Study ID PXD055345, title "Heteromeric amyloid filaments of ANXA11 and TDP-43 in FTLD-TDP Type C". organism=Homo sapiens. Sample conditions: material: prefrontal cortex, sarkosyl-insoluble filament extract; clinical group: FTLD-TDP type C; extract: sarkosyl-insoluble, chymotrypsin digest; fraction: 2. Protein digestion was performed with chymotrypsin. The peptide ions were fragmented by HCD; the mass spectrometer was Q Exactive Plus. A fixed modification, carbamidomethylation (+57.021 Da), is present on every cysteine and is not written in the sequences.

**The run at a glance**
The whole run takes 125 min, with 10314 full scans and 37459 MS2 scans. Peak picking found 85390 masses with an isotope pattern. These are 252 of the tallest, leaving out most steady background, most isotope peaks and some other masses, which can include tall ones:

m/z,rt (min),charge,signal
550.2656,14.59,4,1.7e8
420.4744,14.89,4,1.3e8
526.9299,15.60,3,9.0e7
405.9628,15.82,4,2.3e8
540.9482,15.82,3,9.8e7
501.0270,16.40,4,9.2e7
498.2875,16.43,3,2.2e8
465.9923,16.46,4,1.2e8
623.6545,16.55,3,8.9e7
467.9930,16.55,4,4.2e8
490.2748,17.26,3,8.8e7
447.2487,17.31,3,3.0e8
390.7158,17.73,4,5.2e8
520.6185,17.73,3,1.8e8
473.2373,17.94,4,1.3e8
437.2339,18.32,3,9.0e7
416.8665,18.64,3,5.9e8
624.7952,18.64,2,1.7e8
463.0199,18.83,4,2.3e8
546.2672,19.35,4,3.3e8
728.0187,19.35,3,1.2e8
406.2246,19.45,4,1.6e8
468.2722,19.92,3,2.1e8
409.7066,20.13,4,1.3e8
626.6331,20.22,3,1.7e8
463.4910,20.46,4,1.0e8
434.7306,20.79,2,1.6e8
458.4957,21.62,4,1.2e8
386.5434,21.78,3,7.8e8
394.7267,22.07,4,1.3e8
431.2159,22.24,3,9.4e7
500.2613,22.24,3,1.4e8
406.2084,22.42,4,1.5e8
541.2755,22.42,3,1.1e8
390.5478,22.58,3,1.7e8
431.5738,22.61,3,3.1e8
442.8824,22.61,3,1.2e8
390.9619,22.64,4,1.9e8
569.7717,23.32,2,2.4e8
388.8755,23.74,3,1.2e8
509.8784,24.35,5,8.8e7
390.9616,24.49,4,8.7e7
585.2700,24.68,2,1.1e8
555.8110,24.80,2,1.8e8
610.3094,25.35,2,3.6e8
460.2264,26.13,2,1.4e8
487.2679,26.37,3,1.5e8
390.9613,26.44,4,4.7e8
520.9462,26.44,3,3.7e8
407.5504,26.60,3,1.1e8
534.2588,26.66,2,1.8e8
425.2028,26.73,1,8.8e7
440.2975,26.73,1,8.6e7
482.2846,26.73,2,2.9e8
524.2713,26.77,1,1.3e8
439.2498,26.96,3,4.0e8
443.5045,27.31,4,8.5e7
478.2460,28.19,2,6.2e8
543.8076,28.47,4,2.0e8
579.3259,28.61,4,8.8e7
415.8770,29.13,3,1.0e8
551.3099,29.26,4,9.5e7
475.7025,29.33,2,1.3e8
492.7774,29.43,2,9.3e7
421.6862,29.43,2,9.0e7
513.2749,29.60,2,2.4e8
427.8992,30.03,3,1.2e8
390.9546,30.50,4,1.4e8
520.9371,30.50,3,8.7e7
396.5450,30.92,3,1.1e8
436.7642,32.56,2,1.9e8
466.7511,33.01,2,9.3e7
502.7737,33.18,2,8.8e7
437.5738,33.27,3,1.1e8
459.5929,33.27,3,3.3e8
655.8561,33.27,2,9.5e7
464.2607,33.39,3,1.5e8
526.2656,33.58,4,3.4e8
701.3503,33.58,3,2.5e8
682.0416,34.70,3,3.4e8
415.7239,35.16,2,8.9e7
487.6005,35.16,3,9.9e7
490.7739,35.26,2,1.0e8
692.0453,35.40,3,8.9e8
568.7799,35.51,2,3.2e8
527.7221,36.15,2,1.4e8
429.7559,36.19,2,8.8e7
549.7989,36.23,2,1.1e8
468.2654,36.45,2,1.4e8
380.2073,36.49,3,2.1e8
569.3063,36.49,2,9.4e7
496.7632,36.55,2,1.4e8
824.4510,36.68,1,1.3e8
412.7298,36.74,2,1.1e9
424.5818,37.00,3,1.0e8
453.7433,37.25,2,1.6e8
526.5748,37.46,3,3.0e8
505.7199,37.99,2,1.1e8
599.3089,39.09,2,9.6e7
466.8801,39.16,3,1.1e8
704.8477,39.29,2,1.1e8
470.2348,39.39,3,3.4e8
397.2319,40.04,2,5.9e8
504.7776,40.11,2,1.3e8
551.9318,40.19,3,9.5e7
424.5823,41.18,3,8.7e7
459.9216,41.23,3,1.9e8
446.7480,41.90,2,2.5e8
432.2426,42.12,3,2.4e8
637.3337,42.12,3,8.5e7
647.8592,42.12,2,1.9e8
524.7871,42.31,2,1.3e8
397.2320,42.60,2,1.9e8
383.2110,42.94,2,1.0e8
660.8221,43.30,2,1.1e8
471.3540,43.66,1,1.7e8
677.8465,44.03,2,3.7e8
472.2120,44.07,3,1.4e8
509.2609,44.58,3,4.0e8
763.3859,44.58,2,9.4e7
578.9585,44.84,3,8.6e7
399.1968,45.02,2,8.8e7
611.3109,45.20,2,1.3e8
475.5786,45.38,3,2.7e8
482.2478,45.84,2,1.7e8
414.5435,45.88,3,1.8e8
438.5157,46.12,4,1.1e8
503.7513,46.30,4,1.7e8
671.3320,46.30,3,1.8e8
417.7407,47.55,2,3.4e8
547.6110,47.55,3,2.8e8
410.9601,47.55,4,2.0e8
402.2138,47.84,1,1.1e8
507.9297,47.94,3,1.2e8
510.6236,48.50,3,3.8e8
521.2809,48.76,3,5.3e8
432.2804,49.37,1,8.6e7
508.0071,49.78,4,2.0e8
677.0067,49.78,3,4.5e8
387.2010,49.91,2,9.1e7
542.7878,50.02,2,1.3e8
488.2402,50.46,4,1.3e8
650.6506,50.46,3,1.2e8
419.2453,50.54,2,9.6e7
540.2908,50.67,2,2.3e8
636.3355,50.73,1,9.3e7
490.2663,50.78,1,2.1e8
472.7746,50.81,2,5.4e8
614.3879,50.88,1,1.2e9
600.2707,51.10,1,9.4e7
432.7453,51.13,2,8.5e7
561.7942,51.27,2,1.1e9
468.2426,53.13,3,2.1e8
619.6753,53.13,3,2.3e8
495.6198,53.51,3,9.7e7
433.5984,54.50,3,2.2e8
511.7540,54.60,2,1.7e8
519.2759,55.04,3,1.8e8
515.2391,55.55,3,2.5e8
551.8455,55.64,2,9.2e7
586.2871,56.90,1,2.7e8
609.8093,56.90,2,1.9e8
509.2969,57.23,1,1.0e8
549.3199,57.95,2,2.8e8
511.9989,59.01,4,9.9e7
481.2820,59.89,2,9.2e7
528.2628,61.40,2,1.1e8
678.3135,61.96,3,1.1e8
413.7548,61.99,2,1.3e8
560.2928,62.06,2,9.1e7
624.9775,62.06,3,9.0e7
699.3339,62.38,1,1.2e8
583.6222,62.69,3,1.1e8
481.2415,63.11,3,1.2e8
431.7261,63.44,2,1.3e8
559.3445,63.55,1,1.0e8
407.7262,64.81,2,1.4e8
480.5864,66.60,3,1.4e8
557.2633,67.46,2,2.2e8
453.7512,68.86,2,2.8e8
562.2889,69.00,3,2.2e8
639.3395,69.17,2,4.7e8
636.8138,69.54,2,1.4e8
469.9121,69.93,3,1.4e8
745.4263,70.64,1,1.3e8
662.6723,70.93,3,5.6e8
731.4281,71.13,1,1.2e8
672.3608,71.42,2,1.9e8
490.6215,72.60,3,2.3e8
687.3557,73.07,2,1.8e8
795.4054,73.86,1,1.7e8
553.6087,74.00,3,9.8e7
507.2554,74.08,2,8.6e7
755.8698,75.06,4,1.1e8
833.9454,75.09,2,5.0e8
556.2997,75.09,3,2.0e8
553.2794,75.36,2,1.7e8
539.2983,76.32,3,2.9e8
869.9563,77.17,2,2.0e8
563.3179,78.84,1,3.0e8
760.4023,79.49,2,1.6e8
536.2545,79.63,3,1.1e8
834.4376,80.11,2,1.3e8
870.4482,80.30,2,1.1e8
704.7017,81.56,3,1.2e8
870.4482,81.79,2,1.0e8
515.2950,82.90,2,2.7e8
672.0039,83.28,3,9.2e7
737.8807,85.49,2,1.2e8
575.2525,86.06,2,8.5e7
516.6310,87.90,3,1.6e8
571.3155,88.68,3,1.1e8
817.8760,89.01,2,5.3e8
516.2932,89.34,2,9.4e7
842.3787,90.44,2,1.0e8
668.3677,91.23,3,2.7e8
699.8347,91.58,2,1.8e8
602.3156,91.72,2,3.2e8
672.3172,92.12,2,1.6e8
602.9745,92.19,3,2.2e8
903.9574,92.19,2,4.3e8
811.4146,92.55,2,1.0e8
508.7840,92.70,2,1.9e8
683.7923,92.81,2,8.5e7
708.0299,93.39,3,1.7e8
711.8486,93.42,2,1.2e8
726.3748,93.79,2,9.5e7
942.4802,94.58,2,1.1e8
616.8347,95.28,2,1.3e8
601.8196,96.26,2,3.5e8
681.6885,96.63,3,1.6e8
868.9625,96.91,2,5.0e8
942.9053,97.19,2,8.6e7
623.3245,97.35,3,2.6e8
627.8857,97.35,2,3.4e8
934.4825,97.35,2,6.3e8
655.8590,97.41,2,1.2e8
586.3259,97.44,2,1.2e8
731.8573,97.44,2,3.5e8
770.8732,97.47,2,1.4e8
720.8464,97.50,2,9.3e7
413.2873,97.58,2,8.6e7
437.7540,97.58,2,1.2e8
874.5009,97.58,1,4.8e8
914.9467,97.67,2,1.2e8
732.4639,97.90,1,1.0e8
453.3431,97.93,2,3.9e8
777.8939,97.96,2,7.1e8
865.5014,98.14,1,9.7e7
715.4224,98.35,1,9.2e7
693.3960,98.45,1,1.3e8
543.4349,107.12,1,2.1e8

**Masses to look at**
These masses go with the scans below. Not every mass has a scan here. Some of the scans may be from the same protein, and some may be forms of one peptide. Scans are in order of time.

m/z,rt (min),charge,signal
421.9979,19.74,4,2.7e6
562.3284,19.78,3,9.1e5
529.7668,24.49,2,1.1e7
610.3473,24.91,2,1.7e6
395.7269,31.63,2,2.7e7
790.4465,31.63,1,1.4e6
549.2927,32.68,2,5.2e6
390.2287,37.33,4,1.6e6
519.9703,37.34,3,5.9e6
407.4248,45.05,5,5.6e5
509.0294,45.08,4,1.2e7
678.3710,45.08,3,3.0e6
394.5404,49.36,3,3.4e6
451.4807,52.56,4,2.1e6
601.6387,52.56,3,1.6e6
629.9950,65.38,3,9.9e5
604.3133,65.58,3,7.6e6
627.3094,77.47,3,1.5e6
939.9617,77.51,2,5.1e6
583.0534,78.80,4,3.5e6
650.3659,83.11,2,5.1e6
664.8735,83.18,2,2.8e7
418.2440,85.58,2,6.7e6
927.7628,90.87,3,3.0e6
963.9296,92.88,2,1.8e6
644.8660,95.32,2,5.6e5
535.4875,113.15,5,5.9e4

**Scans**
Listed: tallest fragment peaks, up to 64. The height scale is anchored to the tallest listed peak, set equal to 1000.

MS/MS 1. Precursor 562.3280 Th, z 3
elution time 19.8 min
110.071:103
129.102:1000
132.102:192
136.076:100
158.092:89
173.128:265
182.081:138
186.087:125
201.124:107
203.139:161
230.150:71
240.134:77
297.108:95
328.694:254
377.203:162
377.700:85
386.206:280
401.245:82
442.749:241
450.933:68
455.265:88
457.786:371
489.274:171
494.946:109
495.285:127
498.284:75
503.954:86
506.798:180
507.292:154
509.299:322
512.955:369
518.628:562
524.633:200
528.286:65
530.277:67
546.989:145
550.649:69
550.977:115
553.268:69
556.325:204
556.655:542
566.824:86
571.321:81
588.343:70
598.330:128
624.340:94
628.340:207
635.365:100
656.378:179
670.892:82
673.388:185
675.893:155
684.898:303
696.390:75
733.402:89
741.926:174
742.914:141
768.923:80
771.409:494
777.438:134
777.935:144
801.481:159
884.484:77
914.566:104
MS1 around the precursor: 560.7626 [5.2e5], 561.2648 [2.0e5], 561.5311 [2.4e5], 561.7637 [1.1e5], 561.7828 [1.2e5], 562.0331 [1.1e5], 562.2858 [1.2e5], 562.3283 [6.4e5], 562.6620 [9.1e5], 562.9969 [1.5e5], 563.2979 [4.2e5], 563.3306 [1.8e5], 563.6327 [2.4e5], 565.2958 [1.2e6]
Peak identities: 132.102 y1, 203.139 y2, 673.388 y6, 801.481 y7, 401.245 y7(2+), 914.566 y8, 457.786 y8(2+), 528.286 b4, 656.378 b5, 328.694 b5(2+), 771.409 b6, 386.206 b6(2+), 884.484 b7, 442.749 b7(2+), 506.798 b8(2+), 571.321 b9(2+), 635.365 b10(2+), 684.898 b11(2+), 741.926 b12(2+), 777.438 b13(2+), 377.203 b6-H2O(2+), 377.700 b6-NH3(2+), 498.284 b8-NH3(2+), 675.893 b11-H2O(2+), 733.402 b12-NH3(2+), 768.923 b13-NH3(2+), 556.325 precursor-H2O(3+), 556.655 precursor-NH3(3+), 158.092 internal NA-CO, 186.087 internal NA, 777.935 b13(2+) M+1
Suggested sequence: RKENKDLKEKVNAL, 99%

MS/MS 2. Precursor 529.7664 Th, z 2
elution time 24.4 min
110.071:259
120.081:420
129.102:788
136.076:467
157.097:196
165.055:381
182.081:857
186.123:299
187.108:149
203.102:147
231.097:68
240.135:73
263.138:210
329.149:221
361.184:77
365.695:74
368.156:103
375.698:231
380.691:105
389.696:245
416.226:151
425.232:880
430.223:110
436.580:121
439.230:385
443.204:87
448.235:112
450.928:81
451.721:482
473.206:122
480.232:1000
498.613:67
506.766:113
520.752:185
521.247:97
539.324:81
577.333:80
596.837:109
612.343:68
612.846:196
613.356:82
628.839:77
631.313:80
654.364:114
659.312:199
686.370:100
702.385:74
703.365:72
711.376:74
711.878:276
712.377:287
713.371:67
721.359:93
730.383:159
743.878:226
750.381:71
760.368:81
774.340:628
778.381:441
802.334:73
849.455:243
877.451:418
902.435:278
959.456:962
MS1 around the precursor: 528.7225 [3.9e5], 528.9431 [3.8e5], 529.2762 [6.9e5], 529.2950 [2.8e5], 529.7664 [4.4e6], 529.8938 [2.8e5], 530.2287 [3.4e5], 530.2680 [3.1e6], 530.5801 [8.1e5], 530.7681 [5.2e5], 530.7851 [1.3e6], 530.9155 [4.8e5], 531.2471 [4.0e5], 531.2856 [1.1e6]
Peak identities: 182.081 y1, 329.149 y2, 659.312 y5, 774.340 y6, 902.435 y7, 451.721 y7(2+), 959.456 y8, 480.232 y8(2+), 157.097 b2, 730.383 b7, 365.695 b7(2+), 877.451 b8, 439.230 b8(2+), 443.204 y7-NH3(2+), 712.377 b7-H2O, 430.223 b8-H2O(2+), 129.102 a2, 702.385 a7, 849.455 a8, 186.123 internal GK, 120.081 imm(F), 136.076 imm(Y)
Suggested sequence: VGKDRSSFY, 99%

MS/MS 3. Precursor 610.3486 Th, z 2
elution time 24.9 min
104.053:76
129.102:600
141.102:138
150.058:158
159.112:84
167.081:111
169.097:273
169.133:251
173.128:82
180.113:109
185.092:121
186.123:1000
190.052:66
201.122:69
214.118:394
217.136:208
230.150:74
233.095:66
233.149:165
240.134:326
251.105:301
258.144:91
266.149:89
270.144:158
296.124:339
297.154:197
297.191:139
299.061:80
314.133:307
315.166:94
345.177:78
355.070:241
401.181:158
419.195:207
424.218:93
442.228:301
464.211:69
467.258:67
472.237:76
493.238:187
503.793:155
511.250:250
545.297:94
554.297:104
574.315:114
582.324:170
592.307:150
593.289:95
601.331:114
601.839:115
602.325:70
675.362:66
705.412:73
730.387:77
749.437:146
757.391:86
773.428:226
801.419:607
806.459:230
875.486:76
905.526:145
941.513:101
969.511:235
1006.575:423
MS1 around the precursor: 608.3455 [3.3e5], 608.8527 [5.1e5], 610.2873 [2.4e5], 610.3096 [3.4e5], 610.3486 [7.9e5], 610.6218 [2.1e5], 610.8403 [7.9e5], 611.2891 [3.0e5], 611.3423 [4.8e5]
Peak identities: 233.149 y2, 705.412 y6, 806.459 y7, 905.526 y8, 1006.575 y9, 503.793 y9(2+), 214.118 b2, 315.166 b3, 297.154 b3-H2O, 186.123 a2, 601.839 precursor-NH3(2+), 345.177 internal KTD
Suggested sequence: NVTVTKTDKTL, 99%

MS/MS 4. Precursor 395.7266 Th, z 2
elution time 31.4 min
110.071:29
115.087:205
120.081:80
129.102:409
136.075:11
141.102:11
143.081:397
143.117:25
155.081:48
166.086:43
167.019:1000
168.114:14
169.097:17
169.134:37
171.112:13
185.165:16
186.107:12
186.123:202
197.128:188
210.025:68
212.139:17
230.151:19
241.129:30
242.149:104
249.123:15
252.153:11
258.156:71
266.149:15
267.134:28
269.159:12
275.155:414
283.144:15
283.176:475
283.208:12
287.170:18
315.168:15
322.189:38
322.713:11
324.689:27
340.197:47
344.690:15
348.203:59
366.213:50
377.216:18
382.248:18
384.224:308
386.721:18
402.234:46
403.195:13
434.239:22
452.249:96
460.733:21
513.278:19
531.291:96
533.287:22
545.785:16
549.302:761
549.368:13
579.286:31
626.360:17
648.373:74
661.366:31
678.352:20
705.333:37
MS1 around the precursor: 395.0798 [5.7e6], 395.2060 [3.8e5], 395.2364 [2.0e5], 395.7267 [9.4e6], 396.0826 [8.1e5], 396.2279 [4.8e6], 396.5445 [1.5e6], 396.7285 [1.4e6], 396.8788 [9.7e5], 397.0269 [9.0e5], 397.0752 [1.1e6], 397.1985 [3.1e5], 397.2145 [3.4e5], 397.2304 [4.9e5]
Peak identities: 166.086 y1, 267.134 y2, 452.249 y4, 549.302 y5, 275.155 y5(2+), 648.373 y6, 324.689 y6(2+), 143.081 b2, 242.149 b3, 249.123 y2-H2O, 377.216 y3-H2O, 434.239 y4-H2O, 531.291 y5-H2O, 266.149 y5-H2O(2+), 115.087 a2, 386.721 precursor-H2O(2+), 269.159 internal GKT-H2O, 283.176 internal PGK, 287.170 internal GKT, 384.224 internal PGKT, 120.081 imm(F)
Suggested sequence: AAVPGKTF, 90%

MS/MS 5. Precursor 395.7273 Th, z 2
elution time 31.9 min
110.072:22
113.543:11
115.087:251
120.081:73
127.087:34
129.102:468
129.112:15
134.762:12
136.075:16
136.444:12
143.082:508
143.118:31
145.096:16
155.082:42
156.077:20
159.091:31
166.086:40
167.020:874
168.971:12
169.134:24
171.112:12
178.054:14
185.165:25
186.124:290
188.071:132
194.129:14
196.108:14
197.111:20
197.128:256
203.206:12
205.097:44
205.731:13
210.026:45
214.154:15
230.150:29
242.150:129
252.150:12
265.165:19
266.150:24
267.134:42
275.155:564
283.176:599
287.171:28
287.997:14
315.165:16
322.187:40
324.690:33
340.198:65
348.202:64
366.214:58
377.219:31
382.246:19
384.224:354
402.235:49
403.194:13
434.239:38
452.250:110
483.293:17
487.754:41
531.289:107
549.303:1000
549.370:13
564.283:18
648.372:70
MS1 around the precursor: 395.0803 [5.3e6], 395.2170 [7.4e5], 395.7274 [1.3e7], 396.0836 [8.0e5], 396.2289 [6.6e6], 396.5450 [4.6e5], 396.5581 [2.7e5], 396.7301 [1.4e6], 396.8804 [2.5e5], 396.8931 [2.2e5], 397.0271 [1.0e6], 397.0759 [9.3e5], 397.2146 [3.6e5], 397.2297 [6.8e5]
The same precursor as scan 4. Recurring here: scan 4's b3, y1, y2, y4, y5, y5(2+), y6 and y6(2+).
Peak identities: 166.086 y1, 267.134 y2, 452.250 y4, 549.303 y5, 275.155 y5(2+), 648.372 y6, 324.690 y6(2+), 143.082 b2, 242.150 b3, 377.219 y3-H2O, 434.239 y4-H2O, 531.289 y5-H2O, 266.150 y5-H2O(2+), 115.087 a2, 214.154 a3, 127.087 internal PG-CO, 143.118 internal AV-CO, 155.082 internal PG, 169.134 internal VP-CO, 171.112 internal AV, 186.124 internal GK, 197.128 internal VP, 230.150 internal KT, 283.176 internal PGK, 287.171 internal GKT, 382.246 internal VPGK, 384.224 internal PGKT, 120.081 imm(F)
Suggested sequence: AAVPGKTF, 90%

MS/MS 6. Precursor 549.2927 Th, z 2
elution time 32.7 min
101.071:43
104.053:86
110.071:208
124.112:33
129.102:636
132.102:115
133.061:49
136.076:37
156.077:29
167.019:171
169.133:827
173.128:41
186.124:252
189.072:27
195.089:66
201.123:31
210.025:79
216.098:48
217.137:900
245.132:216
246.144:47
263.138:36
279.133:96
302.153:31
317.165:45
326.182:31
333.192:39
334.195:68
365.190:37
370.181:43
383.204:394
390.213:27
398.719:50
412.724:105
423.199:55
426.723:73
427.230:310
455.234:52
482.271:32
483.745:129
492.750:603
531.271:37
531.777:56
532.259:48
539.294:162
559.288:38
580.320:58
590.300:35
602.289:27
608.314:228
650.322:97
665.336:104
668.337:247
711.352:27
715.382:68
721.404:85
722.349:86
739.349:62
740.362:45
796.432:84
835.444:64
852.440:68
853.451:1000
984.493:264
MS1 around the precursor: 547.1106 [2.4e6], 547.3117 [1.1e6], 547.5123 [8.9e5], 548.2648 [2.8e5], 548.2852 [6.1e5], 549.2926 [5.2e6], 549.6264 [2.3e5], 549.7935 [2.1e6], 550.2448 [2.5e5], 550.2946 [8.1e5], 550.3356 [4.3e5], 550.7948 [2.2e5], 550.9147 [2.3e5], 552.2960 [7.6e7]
Peak identities: 132.102 y1, 246.144 y3, 383.204 y4, 482.271 y5, 539.294 y6, 668.337 y7, 796.432 y8, 398.719 y8(2+), 853.451 y9, 427.230 y9(2+), 984.493 y10, 492.750 y10(2+), 245.132 b2, 302.153 b3, 559.288 b5, 715.382 b7, 852.440 b8, 426.723 b8(2+), 455.234 b9(2+), 483.745 b10(2+), 365.190 y4-H2O, 650.322 y7-H2O, 835.444 y9-H2O, 217.137 a2, 186.124 internal GK, 195.089 internal HG, 317.165 internal MGK, 423.199 internal EGVH, 104.053 imm(M), 110.071 imm(H)
Suggested sequence: LMGKEGVHGGL, 99%

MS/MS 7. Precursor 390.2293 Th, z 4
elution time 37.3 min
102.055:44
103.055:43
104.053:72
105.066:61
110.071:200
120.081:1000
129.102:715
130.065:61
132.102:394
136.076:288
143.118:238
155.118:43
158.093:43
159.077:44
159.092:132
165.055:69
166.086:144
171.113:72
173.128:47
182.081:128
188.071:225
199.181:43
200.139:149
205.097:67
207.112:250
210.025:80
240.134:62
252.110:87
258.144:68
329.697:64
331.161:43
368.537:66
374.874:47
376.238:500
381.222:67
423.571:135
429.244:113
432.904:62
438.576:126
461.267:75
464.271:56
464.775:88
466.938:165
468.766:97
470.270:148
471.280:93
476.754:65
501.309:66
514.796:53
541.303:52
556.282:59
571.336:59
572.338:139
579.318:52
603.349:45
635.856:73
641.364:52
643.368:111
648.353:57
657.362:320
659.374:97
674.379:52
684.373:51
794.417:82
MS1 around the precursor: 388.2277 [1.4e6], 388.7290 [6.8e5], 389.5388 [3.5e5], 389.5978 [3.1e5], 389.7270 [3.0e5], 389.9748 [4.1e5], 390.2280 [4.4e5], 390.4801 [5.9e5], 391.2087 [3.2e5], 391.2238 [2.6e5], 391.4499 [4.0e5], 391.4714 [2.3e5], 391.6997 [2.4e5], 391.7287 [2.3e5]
Peak identities: 132.102 y1, 464.775 y8(2+), 258.144 b2, 657.362 b12(2+), 438.576 b12(3+), 240.134 b2-H2O, 541.303 b5-H2O, 648.353 b12-H2O(2+), 102.055 imm(E)
Suggested sequence: KESLTAKEQRAAIL, 90%

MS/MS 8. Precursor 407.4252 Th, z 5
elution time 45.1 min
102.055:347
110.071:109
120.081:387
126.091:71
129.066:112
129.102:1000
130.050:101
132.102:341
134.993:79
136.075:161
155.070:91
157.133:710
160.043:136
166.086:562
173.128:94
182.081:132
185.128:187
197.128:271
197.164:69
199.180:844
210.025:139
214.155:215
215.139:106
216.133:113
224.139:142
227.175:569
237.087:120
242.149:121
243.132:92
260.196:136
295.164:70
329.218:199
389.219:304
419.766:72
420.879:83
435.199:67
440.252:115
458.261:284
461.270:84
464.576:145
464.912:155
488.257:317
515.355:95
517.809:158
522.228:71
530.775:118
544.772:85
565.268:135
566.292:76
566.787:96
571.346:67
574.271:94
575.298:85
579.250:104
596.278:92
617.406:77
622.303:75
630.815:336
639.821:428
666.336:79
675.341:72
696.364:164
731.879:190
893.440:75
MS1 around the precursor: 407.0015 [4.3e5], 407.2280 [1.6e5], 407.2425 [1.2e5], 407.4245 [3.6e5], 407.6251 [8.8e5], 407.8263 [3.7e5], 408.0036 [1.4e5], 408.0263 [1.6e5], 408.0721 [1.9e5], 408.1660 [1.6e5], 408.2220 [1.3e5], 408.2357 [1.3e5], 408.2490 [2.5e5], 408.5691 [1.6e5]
Peak identities: 132.102 y1, 260.196 y2, 893.440 y7, 575.298 y9(2+), 639.821 y10(2+), 696.364 y11(2+), 464.576 y11(3+), 731.879 y12(2+), 488.257 y12(3+), 216.133 b2, 329.218 b3, 458.261 b4, 571.346 b5, 566.292 y9-H2O(2+), 566.787 y9-NH3(2+), 630.815 y10-H2O(2+), 440.252 b4-H2O, 102.055 imm(E), 464.912 y11(3+) M+1
Suggested sequence: KSLEIAIEQKKEECSKL, 99%

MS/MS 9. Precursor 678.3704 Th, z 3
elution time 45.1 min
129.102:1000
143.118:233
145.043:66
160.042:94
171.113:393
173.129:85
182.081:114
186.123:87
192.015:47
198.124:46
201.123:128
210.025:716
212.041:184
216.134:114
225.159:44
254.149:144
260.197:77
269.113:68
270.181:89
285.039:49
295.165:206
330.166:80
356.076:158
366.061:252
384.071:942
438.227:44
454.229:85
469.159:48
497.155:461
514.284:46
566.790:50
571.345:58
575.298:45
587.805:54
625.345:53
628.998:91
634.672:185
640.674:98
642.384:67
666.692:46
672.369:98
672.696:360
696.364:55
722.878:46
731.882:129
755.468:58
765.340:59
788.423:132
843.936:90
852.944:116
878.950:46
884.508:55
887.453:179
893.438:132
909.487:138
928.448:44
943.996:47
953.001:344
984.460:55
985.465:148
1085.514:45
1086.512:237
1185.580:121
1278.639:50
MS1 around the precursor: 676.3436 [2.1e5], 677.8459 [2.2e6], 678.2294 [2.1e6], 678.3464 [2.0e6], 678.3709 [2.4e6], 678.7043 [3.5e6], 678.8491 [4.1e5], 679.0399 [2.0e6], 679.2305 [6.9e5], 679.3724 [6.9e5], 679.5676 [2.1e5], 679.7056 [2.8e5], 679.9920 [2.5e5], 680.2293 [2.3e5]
The same neutral mass as scan 8, at another charge and at about the same time. Recurring here: that scan's b2, b5, y2, y7, y9(2+), y11(2+) and y12(2+).
Peak identities: 260.197 y2, 765.340 y6, 893.438 y7, 575.298 y9(2+), 1278.639 y10, 696.364 y11(2+), 731.882 y12(2+), 788.423 y13(2+), 852.944 y14(2+), 909.487 y15(2+), 953.001 y16(2+), 216.134 b2, 571.345 b5, 642.384 b6, 755.468 b7, 884.508 b8, 843.936 b14(2+), 887.453 b15(2+), 566.790 y9-NH3(2+), 722.878 y12-H2O(2+), 943.996 y16-H2O(2+), 198.124 b2-H2O, 878.950 b15-NH3(2+), 672.369 precursor-H2O(3+), 672.696 precursor-NH3(3+), 330.166 internal SLE
Suggested sequence: KSLEIAIEQKKEECSKL, 99%
Another precursor seems to contribute: AVVTGSTDGIGKSY (2+, m/z 677.85): 171.113 b2, 182.081 y1, 269.113 y2, 270.181 b3, 454.229 y4, 984.460 y10, 1085.514 y11

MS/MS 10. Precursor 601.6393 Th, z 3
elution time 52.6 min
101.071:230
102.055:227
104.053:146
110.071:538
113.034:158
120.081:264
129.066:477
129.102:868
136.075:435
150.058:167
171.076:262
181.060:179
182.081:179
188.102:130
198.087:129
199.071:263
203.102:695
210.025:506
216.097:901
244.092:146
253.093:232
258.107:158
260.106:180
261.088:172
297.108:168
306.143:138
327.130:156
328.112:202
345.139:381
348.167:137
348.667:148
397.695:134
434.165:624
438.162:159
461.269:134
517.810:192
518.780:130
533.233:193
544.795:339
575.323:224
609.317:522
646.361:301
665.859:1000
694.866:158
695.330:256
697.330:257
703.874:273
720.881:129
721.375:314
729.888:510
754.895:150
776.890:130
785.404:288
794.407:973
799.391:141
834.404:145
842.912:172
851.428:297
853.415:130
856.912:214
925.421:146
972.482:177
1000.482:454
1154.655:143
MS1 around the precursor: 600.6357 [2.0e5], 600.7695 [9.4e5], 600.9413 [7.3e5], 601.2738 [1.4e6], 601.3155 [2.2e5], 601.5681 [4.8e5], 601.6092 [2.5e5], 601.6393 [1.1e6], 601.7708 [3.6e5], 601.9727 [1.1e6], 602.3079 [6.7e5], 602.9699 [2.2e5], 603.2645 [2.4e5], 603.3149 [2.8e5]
Peak identities: 182.081 y1, 297.108 y2, 434.165 y3, 533.233 y4, 544.795 y9(2+), 609.317 y10(2+), 665.859 y11(2+), 729.888 y12(2+), 794.407 y13(2+), 851.428 y14(2+), 216.097 b2, 345.139 b3, 720.881 y12-H2O(2+), 721.375 y12-NH3(2+), 785.404 y13-H2O(2+), 842.912 y14-NH3(2+), 198.087 b2-H2O, 199.071 b2-NH3, 327.130 b3-H2O, 328.112 b3-NH3, 188.102 a2, 244.092 internal NE, 253.093 internal HD, 258.107 internal EQ, 101.071 imm(Q), 102.055 imm(E), 110.071 imm(H), 136.075 imm(Y)
Suggested sequence: TNEQLESARKIVHDY, 99%

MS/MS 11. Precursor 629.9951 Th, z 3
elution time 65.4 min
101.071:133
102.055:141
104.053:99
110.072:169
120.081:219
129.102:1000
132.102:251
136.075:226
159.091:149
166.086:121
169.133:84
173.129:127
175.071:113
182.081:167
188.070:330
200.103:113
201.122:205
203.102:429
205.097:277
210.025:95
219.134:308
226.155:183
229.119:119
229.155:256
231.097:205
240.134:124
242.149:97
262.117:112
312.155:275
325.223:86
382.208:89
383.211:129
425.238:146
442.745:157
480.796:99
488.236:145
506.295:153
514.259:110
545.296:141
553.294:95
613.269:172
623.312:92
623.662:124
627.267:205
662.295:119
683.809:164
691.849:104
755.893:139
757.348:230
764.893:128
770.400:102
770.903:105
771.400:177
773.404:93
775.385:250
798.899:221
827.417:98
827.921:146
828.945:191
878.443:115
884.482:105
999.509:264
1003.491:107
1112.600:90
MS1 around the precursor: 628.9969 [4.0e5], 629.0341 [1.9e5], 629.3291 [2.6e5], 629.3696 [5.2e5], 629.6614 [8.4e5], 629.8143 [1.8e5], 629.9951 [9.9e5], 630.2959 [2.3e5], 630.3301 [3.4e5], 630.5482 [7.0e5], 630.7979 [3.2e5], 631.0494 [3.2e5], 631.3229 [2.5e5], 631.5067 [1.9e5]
Peak identities: 132.102 y1, 219.134 y2, 514.259 y5, 771.400 y7, 884.482 y8, 442.745 y8(2+), 999.509 y9, 1112.600 y10, 764.893 y14(2+), 828.945 y15(2+), 231.097 b2, 488.236 b4, 662.295 b6, 775.385 b7, 1003.491 b9, 755.893 b13(2+), 878.443 b16(2+), 201.122 y2-H2O, 203.102 a2, 623.662 precursor-H2O(3+), 102.055 imm(E), 110.072 imm(H)
Suggested sequence: TEKESSLIDLKEHASSL selected as M+1, 99%

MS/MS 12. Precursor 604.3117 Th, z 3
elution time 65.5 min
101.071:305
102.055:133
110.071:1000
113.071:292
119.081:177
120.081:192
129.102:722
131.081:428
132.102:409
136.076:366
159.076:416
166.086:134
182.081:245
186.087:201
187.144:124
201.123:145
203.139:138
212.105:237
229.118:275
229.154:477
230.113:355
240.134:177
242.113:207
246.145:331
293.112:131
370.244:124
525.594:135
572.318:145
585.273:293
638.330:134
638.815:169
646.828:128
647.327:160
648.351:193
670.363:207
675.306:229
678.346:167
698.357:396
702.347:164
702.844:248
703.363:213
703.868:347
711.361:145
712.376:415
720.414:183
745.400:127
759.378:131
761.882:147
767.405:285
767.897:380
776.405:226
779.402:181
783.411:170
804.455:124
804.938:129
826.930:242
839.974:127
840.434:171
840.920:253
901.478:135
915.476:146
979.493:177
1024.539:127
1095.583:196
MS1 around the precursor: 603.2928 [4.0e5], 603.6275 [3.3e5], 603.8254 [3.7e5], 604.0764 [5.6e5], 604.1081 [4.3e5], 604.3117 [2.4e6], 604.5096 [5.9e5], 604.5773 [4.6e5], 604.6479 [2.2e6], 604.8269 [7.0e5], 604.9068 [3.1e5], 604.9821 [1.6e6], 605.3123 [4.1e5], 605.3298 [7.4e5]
Peak identities: 132.102 y1, 246.145 y2, 767.405 y7, 1024.539 y9, 1095.583 y10, 648.351 y12(2+), 712.376 y13(2+), 776.405 y14(2+), 826.930 y15(2+), 159.076 b2, 783.411 b15(2+), 840.434 b16(2+), 229.118 y2-NH3, 703.363 y13-H2O(2+), 703.868 y13-NH3(2+), 767.897 y14-NH3(2+), 242.113 b3-H2O, 585.273 b6-H2O, 698.357 b7-H2O, 131.081 a2, 186.087 internal AN, 201.123 internal SL, 212.105 internal TQ-H2O, 230.113 internal TQ, 101.071 imm(Q), 102.055 imm(E), 110.071 imm(H)
Suggested sequence: ASTQQSLAEKEAHLANL, 99%

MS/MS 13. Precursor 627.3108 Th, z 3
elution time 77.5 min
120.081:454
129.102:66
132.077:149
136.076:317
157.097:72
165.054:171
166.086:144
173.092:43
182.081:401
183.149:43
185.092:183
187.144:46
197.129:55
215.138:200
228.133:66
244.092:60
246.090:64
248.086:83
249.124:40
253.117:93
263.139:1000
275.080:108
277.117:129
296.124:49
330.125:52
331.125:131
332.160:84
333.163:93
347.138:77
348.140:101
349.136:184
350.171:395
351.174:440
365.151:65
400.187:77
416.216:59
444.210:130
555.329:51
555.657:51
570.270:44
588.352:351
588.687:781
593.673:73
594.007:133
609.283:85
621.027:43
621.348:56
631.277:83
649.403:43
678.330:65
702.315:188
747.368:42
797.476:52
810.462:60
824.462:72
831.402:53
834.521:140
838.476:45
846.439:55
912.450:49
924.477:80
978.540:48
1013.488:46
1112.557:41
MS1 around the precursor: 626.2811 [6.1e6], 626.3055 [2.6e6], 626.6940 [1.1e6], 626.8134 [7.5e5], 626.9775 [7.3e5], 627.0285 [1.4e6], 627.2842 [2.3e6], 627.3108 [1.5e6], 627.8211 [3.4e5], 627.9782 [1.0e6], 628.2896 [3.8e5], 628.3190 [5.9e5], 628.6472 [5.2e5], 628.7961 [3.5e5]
Peak identities: 182.081 y1, 253.117 y2, 631.277 b6, 702.315 b7, 400.187 b8(2+), 912.450 b9, 1112.557 b11, 678.330 b13(2+), 136.076 imm(Y)
Suggested sequence: TNRSGDAPLTVNELGTAY selected as M+1, 99%

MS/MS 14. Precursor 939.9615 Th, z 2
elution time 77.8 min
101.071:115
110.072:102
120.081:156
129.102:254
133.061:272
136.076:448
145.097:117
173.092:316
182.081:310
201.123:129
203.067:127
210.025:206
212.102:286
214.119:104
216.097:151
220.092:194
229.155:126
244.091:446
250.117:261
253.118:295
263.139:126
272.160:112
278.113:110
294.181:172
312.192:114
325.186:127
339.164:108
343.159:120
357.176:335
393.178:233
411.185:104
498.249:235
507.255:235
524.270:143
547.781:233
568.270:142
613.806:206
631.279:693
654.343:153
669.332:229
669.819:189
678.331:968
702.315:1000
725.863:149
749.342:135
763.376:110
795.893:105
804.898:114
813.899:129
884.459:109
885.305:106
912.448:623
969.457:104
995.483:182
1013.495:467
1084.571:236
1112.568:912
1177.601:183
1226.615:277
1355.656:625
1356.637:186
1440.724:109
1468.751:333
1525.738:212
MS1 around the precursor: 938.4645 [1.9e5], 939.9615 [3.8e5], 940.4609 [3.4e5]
Peak identities: 182.081 y1, 253.118 y2, 411.185 y4, 524.270 y5, 1177.601 y11, 216.097 b2, 631.279 b6, 702.315 b7, 912.448 b9, 1013.495 b10, 507.255 b10(2+), 1112.568 b11, 1226.615 b12, 613.806 b12(2+), 1355.656 b13, 678.331 b13(2+), 1468.751 b14, 1525.738 b15, 763.376 b15(2+), 813.899 b16(2+), 393.178 y4-H2O, 749.342 y7-H2O, 498.249 b5-H2O, 995.483 b10-H2O, 547.781 b11-H2O(2+), 669.332 b13-H2O(2+), 669.819 b13-NH3(2+), 725.863 b14-H2O(2+), 804.898 b16-H2O(2+), 884.459 a9, 1084.571 a11, 145.097 internal TA-CO, 173.092 internal TA, 201.123 internal TV, 214.119 internal VN, 244.091 internal NE, 272.160 internal LGT, 294.181 internal PLT-H2O, 312.192 internal PLT, 339.164 internal NEL-H2O, 343.159 internal VNE, 357.176 internal NEL, 654.343 internal PLTVNE, 136.076 imm(Y)
Suggested sequence: TNRSGDAPLTVNELGTAY, 99%

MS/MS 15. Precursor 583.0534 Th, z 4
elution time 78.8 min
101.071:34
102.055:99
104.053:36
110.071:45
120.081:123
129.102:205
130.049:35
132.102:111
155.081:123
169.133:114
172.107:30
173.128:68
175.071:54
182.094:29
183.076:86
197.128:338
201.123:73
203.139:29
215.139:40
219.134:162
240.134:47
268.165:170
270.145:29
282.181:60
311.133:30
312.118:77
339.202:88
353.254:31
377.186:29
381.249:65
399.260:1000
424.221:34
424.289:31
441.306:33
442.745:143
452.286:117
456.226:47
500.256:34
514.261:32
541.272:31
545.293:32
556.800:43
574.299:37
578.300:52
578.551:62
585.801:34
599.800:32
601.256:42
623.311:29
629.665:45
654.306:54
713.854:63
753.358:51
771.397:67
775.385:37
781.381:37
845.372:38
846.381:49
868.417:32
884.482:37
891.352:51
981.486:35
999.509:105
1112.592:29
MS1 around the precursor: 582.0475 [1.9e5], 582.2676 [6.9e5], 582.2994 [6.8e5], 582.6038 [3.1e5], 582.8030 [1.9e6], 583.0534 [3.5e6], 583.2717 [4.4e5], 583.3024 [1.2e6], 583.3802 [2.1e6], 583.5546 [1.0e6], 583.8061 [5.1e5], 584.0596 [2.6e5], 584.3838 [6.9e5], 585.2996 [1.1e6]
Peak identities: 132.102 y1, 219.134 y2, 514.261 y5, 771.397 y7, 884.482 y8, 442.745 y8(2+), 999.509 y9, 500.256 y9(2+), 1112.592 y10, 556.800 y10(2+), 629.665 y17(3+), 201.123 y2-H2O, 182.094 b2-H2O, 183.076 b2-NH3, 311.133 b3-H2O, 312.118 b3-NH3, 424.221 b4-H2O, 654.306 b6-H2O, 456.226 b8-H2O(2+), 599.800 b11-H2O(2+), 713.854 b13-H2O(2+), 101.071 a1, 172.107 a2, 578.300 precursor-H2O(4+), 578.551 precursor-NH3(4+), 102.055 imm(E), 110.071 imm(H)
Suggested sequence: QAELTEKESSLIDLKEHASSL selected as M+1, 90%

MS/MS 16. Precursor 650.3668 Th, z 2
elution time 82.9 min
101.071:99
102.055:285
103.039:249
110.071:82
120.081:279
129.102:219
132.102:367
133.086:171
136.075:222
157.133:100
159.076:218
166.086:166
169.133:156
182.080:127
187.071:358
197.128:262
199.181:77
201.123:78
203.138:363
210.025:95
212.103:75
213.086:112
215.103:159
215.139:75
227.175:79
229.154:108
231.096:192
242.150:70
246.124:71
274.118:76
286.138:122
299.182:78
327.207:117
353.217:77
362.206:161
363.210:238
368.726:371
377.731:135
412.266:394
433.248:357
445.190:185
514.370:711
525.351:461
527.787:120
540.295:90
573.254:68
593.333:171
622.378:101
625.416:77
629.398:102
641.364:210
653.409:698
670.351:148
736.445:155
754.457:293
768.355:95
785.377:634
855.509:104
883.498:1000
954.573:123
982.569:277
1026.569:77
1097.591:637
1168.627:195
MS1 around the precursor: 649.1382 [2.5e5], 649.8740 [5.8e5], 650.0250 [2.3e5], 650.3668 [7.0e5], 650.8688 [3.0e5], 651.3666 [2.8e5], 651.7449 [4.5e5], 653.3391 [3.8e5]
Peak identities: 132.102 y1, 203.138 y2, 299.182 b3, 412.266 b4, 525.351 b5, 653.409 b6, 327.207 b6(2+), 754.457 b7, 377.731 b7(2+), 883.498 b8, 982.569 b9, 1097.591 b10, 1168.627 b11, 736.445 b7-H2O, 368.726 b7-H2O(2+), 433.248 b8-H2O(2+), 540.295 b10-H2O(2+), 625.416 a6, 855.509 a8, 954.573 a9, 641.364 precursor-H2O(2+), 159.076 internal DA-CO, 187.071 internal DA, 199.181 internal IL-CO, 213.086 internal TE-H2O, 215.103 internal VD, 227.175 internal IL, 231.096 internal TE, 242.150 internal LQ, 286.138 internal VDA, 445.190 internal TEVD, 101.071 imm(Q), 102.055 imm(E)
Suggested sequence: RAAILQTEVDAL, 99%

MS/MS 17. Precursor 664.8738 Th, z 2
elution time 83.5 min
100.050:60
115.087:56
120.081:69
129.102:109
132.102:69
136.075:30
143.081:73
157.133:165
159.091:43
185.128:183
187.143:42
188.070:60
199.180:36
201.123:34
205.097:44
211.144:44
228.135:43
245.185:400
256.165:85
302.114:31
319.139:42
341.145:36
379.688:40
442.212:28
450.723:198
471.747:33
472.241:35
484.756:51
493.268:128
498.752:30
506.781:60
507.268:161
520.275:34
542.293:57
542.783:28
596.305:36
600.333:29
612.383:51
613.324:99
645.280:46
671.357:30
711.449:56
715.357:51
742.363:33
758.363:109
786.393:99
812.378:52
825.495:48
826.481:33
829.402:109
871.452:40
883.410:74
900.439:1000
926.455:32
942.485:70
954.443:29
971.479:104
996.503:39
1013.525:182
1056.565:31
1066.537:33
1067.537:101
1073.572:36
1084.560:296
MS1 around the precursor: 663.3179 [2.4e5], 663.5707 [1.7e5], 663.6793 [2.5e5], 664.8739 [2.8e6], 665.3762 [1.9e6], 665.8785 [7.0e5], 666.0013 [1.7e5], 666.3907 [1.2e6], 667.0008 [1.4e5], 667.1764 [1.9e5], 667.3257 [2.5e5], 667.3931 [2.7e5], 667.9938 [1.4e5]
Peak identities: 132.102 y1, 245.185 y2, 1073.572 y10, 143.081 b2, 256.165 b3, 472.241 b5, 600.333 b6, 715.357 b7, 786.393 b8, 900.439 b9, 450.723 b9(2+), 1013.525 b10, 507.268 b10(2+), 1084.560 b11, 542.783 b11(2+), 883.410 b9-NH3, 442.212 b9-NH3(2+), 996.503 b10-NH3, 498.752 b10-NH3(2+), 1067.537 b11-NH3, 115.087 a2, 1056.565 a11, 157.133 internal AI-CO, 185.128 internal AI, 201.123 internal IS, 228.135 internal NI
Suggested sequence: AAISEKDANIALL, 99%

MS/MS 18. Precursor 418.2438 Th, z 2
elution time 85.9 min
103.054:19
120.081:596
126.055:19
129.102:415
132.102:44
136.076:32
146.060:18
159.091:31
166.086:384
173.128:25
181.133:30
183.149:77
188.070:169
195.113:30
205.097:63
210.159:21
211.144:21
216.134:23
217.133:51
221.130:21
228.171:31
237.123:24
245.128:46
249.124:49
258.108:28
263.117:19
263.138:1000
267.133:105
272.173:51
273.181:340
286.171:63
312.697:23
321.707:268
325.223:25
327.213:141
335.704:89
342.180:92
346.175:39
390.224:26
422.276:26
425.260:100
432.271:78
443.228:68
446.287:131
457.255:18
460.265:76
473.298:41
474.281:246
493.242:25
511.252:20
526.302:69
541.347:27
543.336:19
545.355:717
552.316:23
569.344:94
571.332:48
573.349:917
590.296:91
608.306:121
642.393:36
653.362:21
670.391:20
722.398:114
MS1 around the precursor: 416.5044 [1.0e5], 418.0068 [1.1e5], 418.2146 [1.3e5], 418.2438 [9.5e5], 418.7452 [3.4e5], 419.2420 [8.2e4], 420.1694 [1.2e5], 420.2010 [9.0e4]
Peak identities: 166.086 y1, 263.138 y2, 722.398 y6, 327.213 b3, 474.281 b4, 573.349 b5, 335.704 b6(2+), 245.128 y2-H2O, 457.255 b4-NH3, 446.287 a4, 545.355 a5, 460.265 internal GRFV, 120.081 imm(F)
Suggested sequence: IGRFVPF, 99%
Another precursor seems to contribute: KVPPFTF (2+, m/z 418.24): 228.171 b2, 267.133 y2, 325.223 b3, 422.276 b4, 511.252 y4, 569.344 b5, 608.306 y5, 670.391 b6

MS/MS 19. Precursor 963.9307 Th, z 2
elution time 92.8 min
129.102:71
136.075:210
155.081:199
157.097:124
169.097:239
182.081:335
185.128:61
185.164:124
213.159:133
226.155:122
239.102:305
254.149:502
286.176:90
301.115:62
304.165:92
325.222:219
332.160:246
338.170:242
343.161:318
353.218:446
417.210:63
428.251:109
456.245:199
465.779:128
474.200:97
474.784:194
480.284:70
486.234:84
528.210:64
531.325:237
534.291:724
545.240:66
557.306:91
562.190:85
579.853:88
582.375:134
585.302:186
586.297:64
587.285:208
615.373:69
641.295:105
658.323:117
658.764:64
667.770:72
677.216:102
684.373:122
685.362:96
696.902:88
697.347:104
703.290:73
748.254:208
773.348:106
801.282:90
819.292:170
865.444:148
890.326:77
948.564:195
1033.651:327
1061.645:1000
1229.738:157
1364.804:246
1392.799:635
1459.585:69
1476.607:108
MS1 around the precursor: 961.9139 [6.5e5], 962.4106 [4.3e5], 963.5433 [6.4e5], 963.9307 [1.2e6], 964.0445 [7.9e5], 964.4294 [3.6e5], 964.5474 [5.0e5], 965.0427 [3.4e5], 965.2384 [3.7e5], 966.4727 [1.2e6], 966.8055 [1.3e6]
Peak identities: 182.081 y1, 239.102 y2, 338.170 y3, 343.161 b3, 456.245 b4, 587.285 b5, 658.323 b6, 773.348 b7, 1476.607 b14, 641.295 b6-NH3, 1459.585 b14-NH3, 428.251 a4, 474.200 internal DNLM, 136.075 imm(Y)
Suggested sequence: IDNLMADGTCQDAAIVGY, 99%

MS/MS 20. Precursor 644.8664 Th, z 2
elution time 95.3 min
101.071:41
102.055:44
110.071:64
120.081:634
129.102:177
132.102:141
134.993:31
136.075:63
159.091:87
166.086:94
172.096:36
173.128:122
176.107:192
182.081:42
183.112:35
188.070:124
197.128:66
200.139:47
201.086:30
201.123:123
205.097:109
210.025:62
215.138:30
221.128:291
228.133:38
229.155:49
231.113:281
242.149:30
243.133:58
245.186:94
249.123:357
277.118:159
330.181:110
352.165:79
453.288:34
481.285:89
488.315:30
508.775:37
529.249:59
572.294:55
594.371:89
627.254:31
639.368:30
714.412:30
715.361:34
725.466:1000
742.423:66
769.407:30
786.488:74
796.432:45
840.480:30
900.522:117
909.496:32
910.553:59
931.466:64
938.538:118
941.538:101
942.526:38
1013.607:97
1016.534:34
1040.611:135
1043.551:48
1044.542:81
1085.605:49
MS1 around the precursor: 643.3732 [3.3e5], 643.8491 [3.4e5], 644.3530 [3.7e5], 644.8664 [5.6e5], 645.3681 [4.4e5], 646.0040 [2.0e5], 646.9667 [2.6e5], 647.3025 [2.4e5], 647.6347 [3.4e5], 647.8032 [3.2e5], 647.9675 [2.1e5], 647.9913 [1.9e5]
Peak identities: 132.102 y1, 245.186 y2, 725.466 y6, 941.538 y8, 1040.611 y9, 249.123 b2, 931.466 b8, 1044.542 b9, 231.113 b2-H2O, 330.181 b3-H2O, 221.128 a2, 173.128 internal TV-CO, 183.112 internal TV-H2O, 200.139 internal NI-CO, 201.123 internal TV, 228.133 internal NI, 481.285 internal PRNI, 594.371 internal PRNIL, 120.081 imm(F)
Suggested sequence: FTVTDPRNILL, 50%; alternatively FTVTDPRNLLL, 50%

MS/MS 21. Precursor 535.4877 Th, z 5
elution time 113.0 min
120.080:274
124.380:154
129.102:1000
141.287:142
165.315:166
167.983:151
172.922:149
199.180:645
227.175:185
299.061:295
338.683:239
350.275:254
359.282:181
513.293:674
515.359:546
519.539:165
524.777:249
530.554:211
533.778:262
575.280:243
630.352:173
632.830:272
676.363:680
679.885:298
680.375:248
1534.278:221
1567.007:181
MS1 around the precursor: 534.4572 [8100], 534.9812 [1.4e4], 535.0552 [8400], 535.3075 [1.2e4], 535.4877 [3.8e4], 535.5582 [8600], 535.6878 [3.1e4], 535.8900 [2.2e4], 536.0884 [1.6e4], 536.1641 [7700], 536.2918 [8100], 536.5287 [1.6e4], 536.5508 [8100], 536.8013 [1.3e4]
Peak identities: none made
Suggested sequence: unassigned

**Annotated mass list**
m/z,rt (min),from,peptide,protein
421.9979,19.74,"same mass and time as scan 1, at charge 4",RKENKDLKEKVNAL,ERC2
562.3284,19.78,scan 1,RKENKDLKEKVNAL,ERC2
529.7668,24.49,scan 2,VGKDRSSFY,PFN1
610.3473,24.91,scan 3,NVTVTKTDKTL,PFN1
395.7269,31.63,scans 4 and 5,AAVPGKTF,PFN1
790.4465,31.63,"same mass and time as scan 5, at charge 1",AAVPGKTF,PFN1
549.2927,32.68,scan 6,LMGKEGVHGGL,PFN1
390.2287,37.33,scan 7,KESLTAKEQRAAIL,ERC2 (or a close relative)
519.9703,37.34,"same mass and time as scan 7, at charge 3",KESLTAKEQRAAIL,ERC2 (or a close relative)
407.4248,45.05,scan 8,KSLEIAIEQKKEECSKL,ERC2
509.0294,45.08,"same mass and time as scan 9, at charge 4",KSLEIAIEQKKEECSKL,ERC2
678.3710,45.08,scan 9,KSLEIAIEQKKEECSKL,ERC2
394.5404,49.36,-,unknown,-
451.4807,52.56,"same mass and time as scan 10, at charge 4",TNEQLESARKIVHDY,SFXN1
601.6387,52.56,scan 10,TNEQLESARKIVHDY,SFXN1
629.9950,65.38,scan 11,TEKESSLIDLKEHASSL selected as M+1,ERC2
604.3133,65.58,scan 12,ASTQQSLAEKEAHLANL,ERC2
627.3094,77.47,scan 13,TNRSGDAPLTVNELGTAY selected as M+1,SFXN1
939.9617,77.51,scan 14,TNRSGDAPLTVNELGTAY,SFXN1
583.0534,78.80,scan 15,QAELTEKESSLIDLKEHASSL selected as M+1,ERC2
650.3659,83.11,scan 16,RAAILQTEVDAL,ERC2 (or a close relative)
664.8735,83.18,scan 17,AAISEKDANIALL,ERC2 (or a close relative)
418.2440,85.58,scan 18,IGRFVPF,SFXN1
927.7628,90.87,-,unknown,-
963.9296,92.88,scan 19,IDNLMADGTCQDAAIVGY,PFN1
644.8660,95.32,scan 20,FTVTDPRNILL (I or L uncertain),SFXN1 (or a close relative)
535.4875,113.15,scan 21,unknown,-

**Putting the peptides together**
- Scans 1, 7, 8, 9, 11, 12, 15, 16 and 17: 8 peptides of ERC protein 2 (ERC2, O15083). These scans cover residues 475-495, 619-653, 665-681, 824-840 and 861-873 of its 957 residues. 3 of the peptides could also come from a close relative.
- Scans 2, 3, 4, 5, 6 and 19: 5 peptides of Profilin-1 (PFN1, P07737). These scans cover residues 8-25, 33-40, 52-60, 100-110 and 113-123 of its 140 residues.
- Scans 10, 13, 14, 18 and 20: 4 peptides of Sideroflexin-1 (SFXN1, Q9H9B4). These scans cover residues 29-54, 134-151 and 176-182 of its 322 residues. 1 of the peptides could also come from a close relative.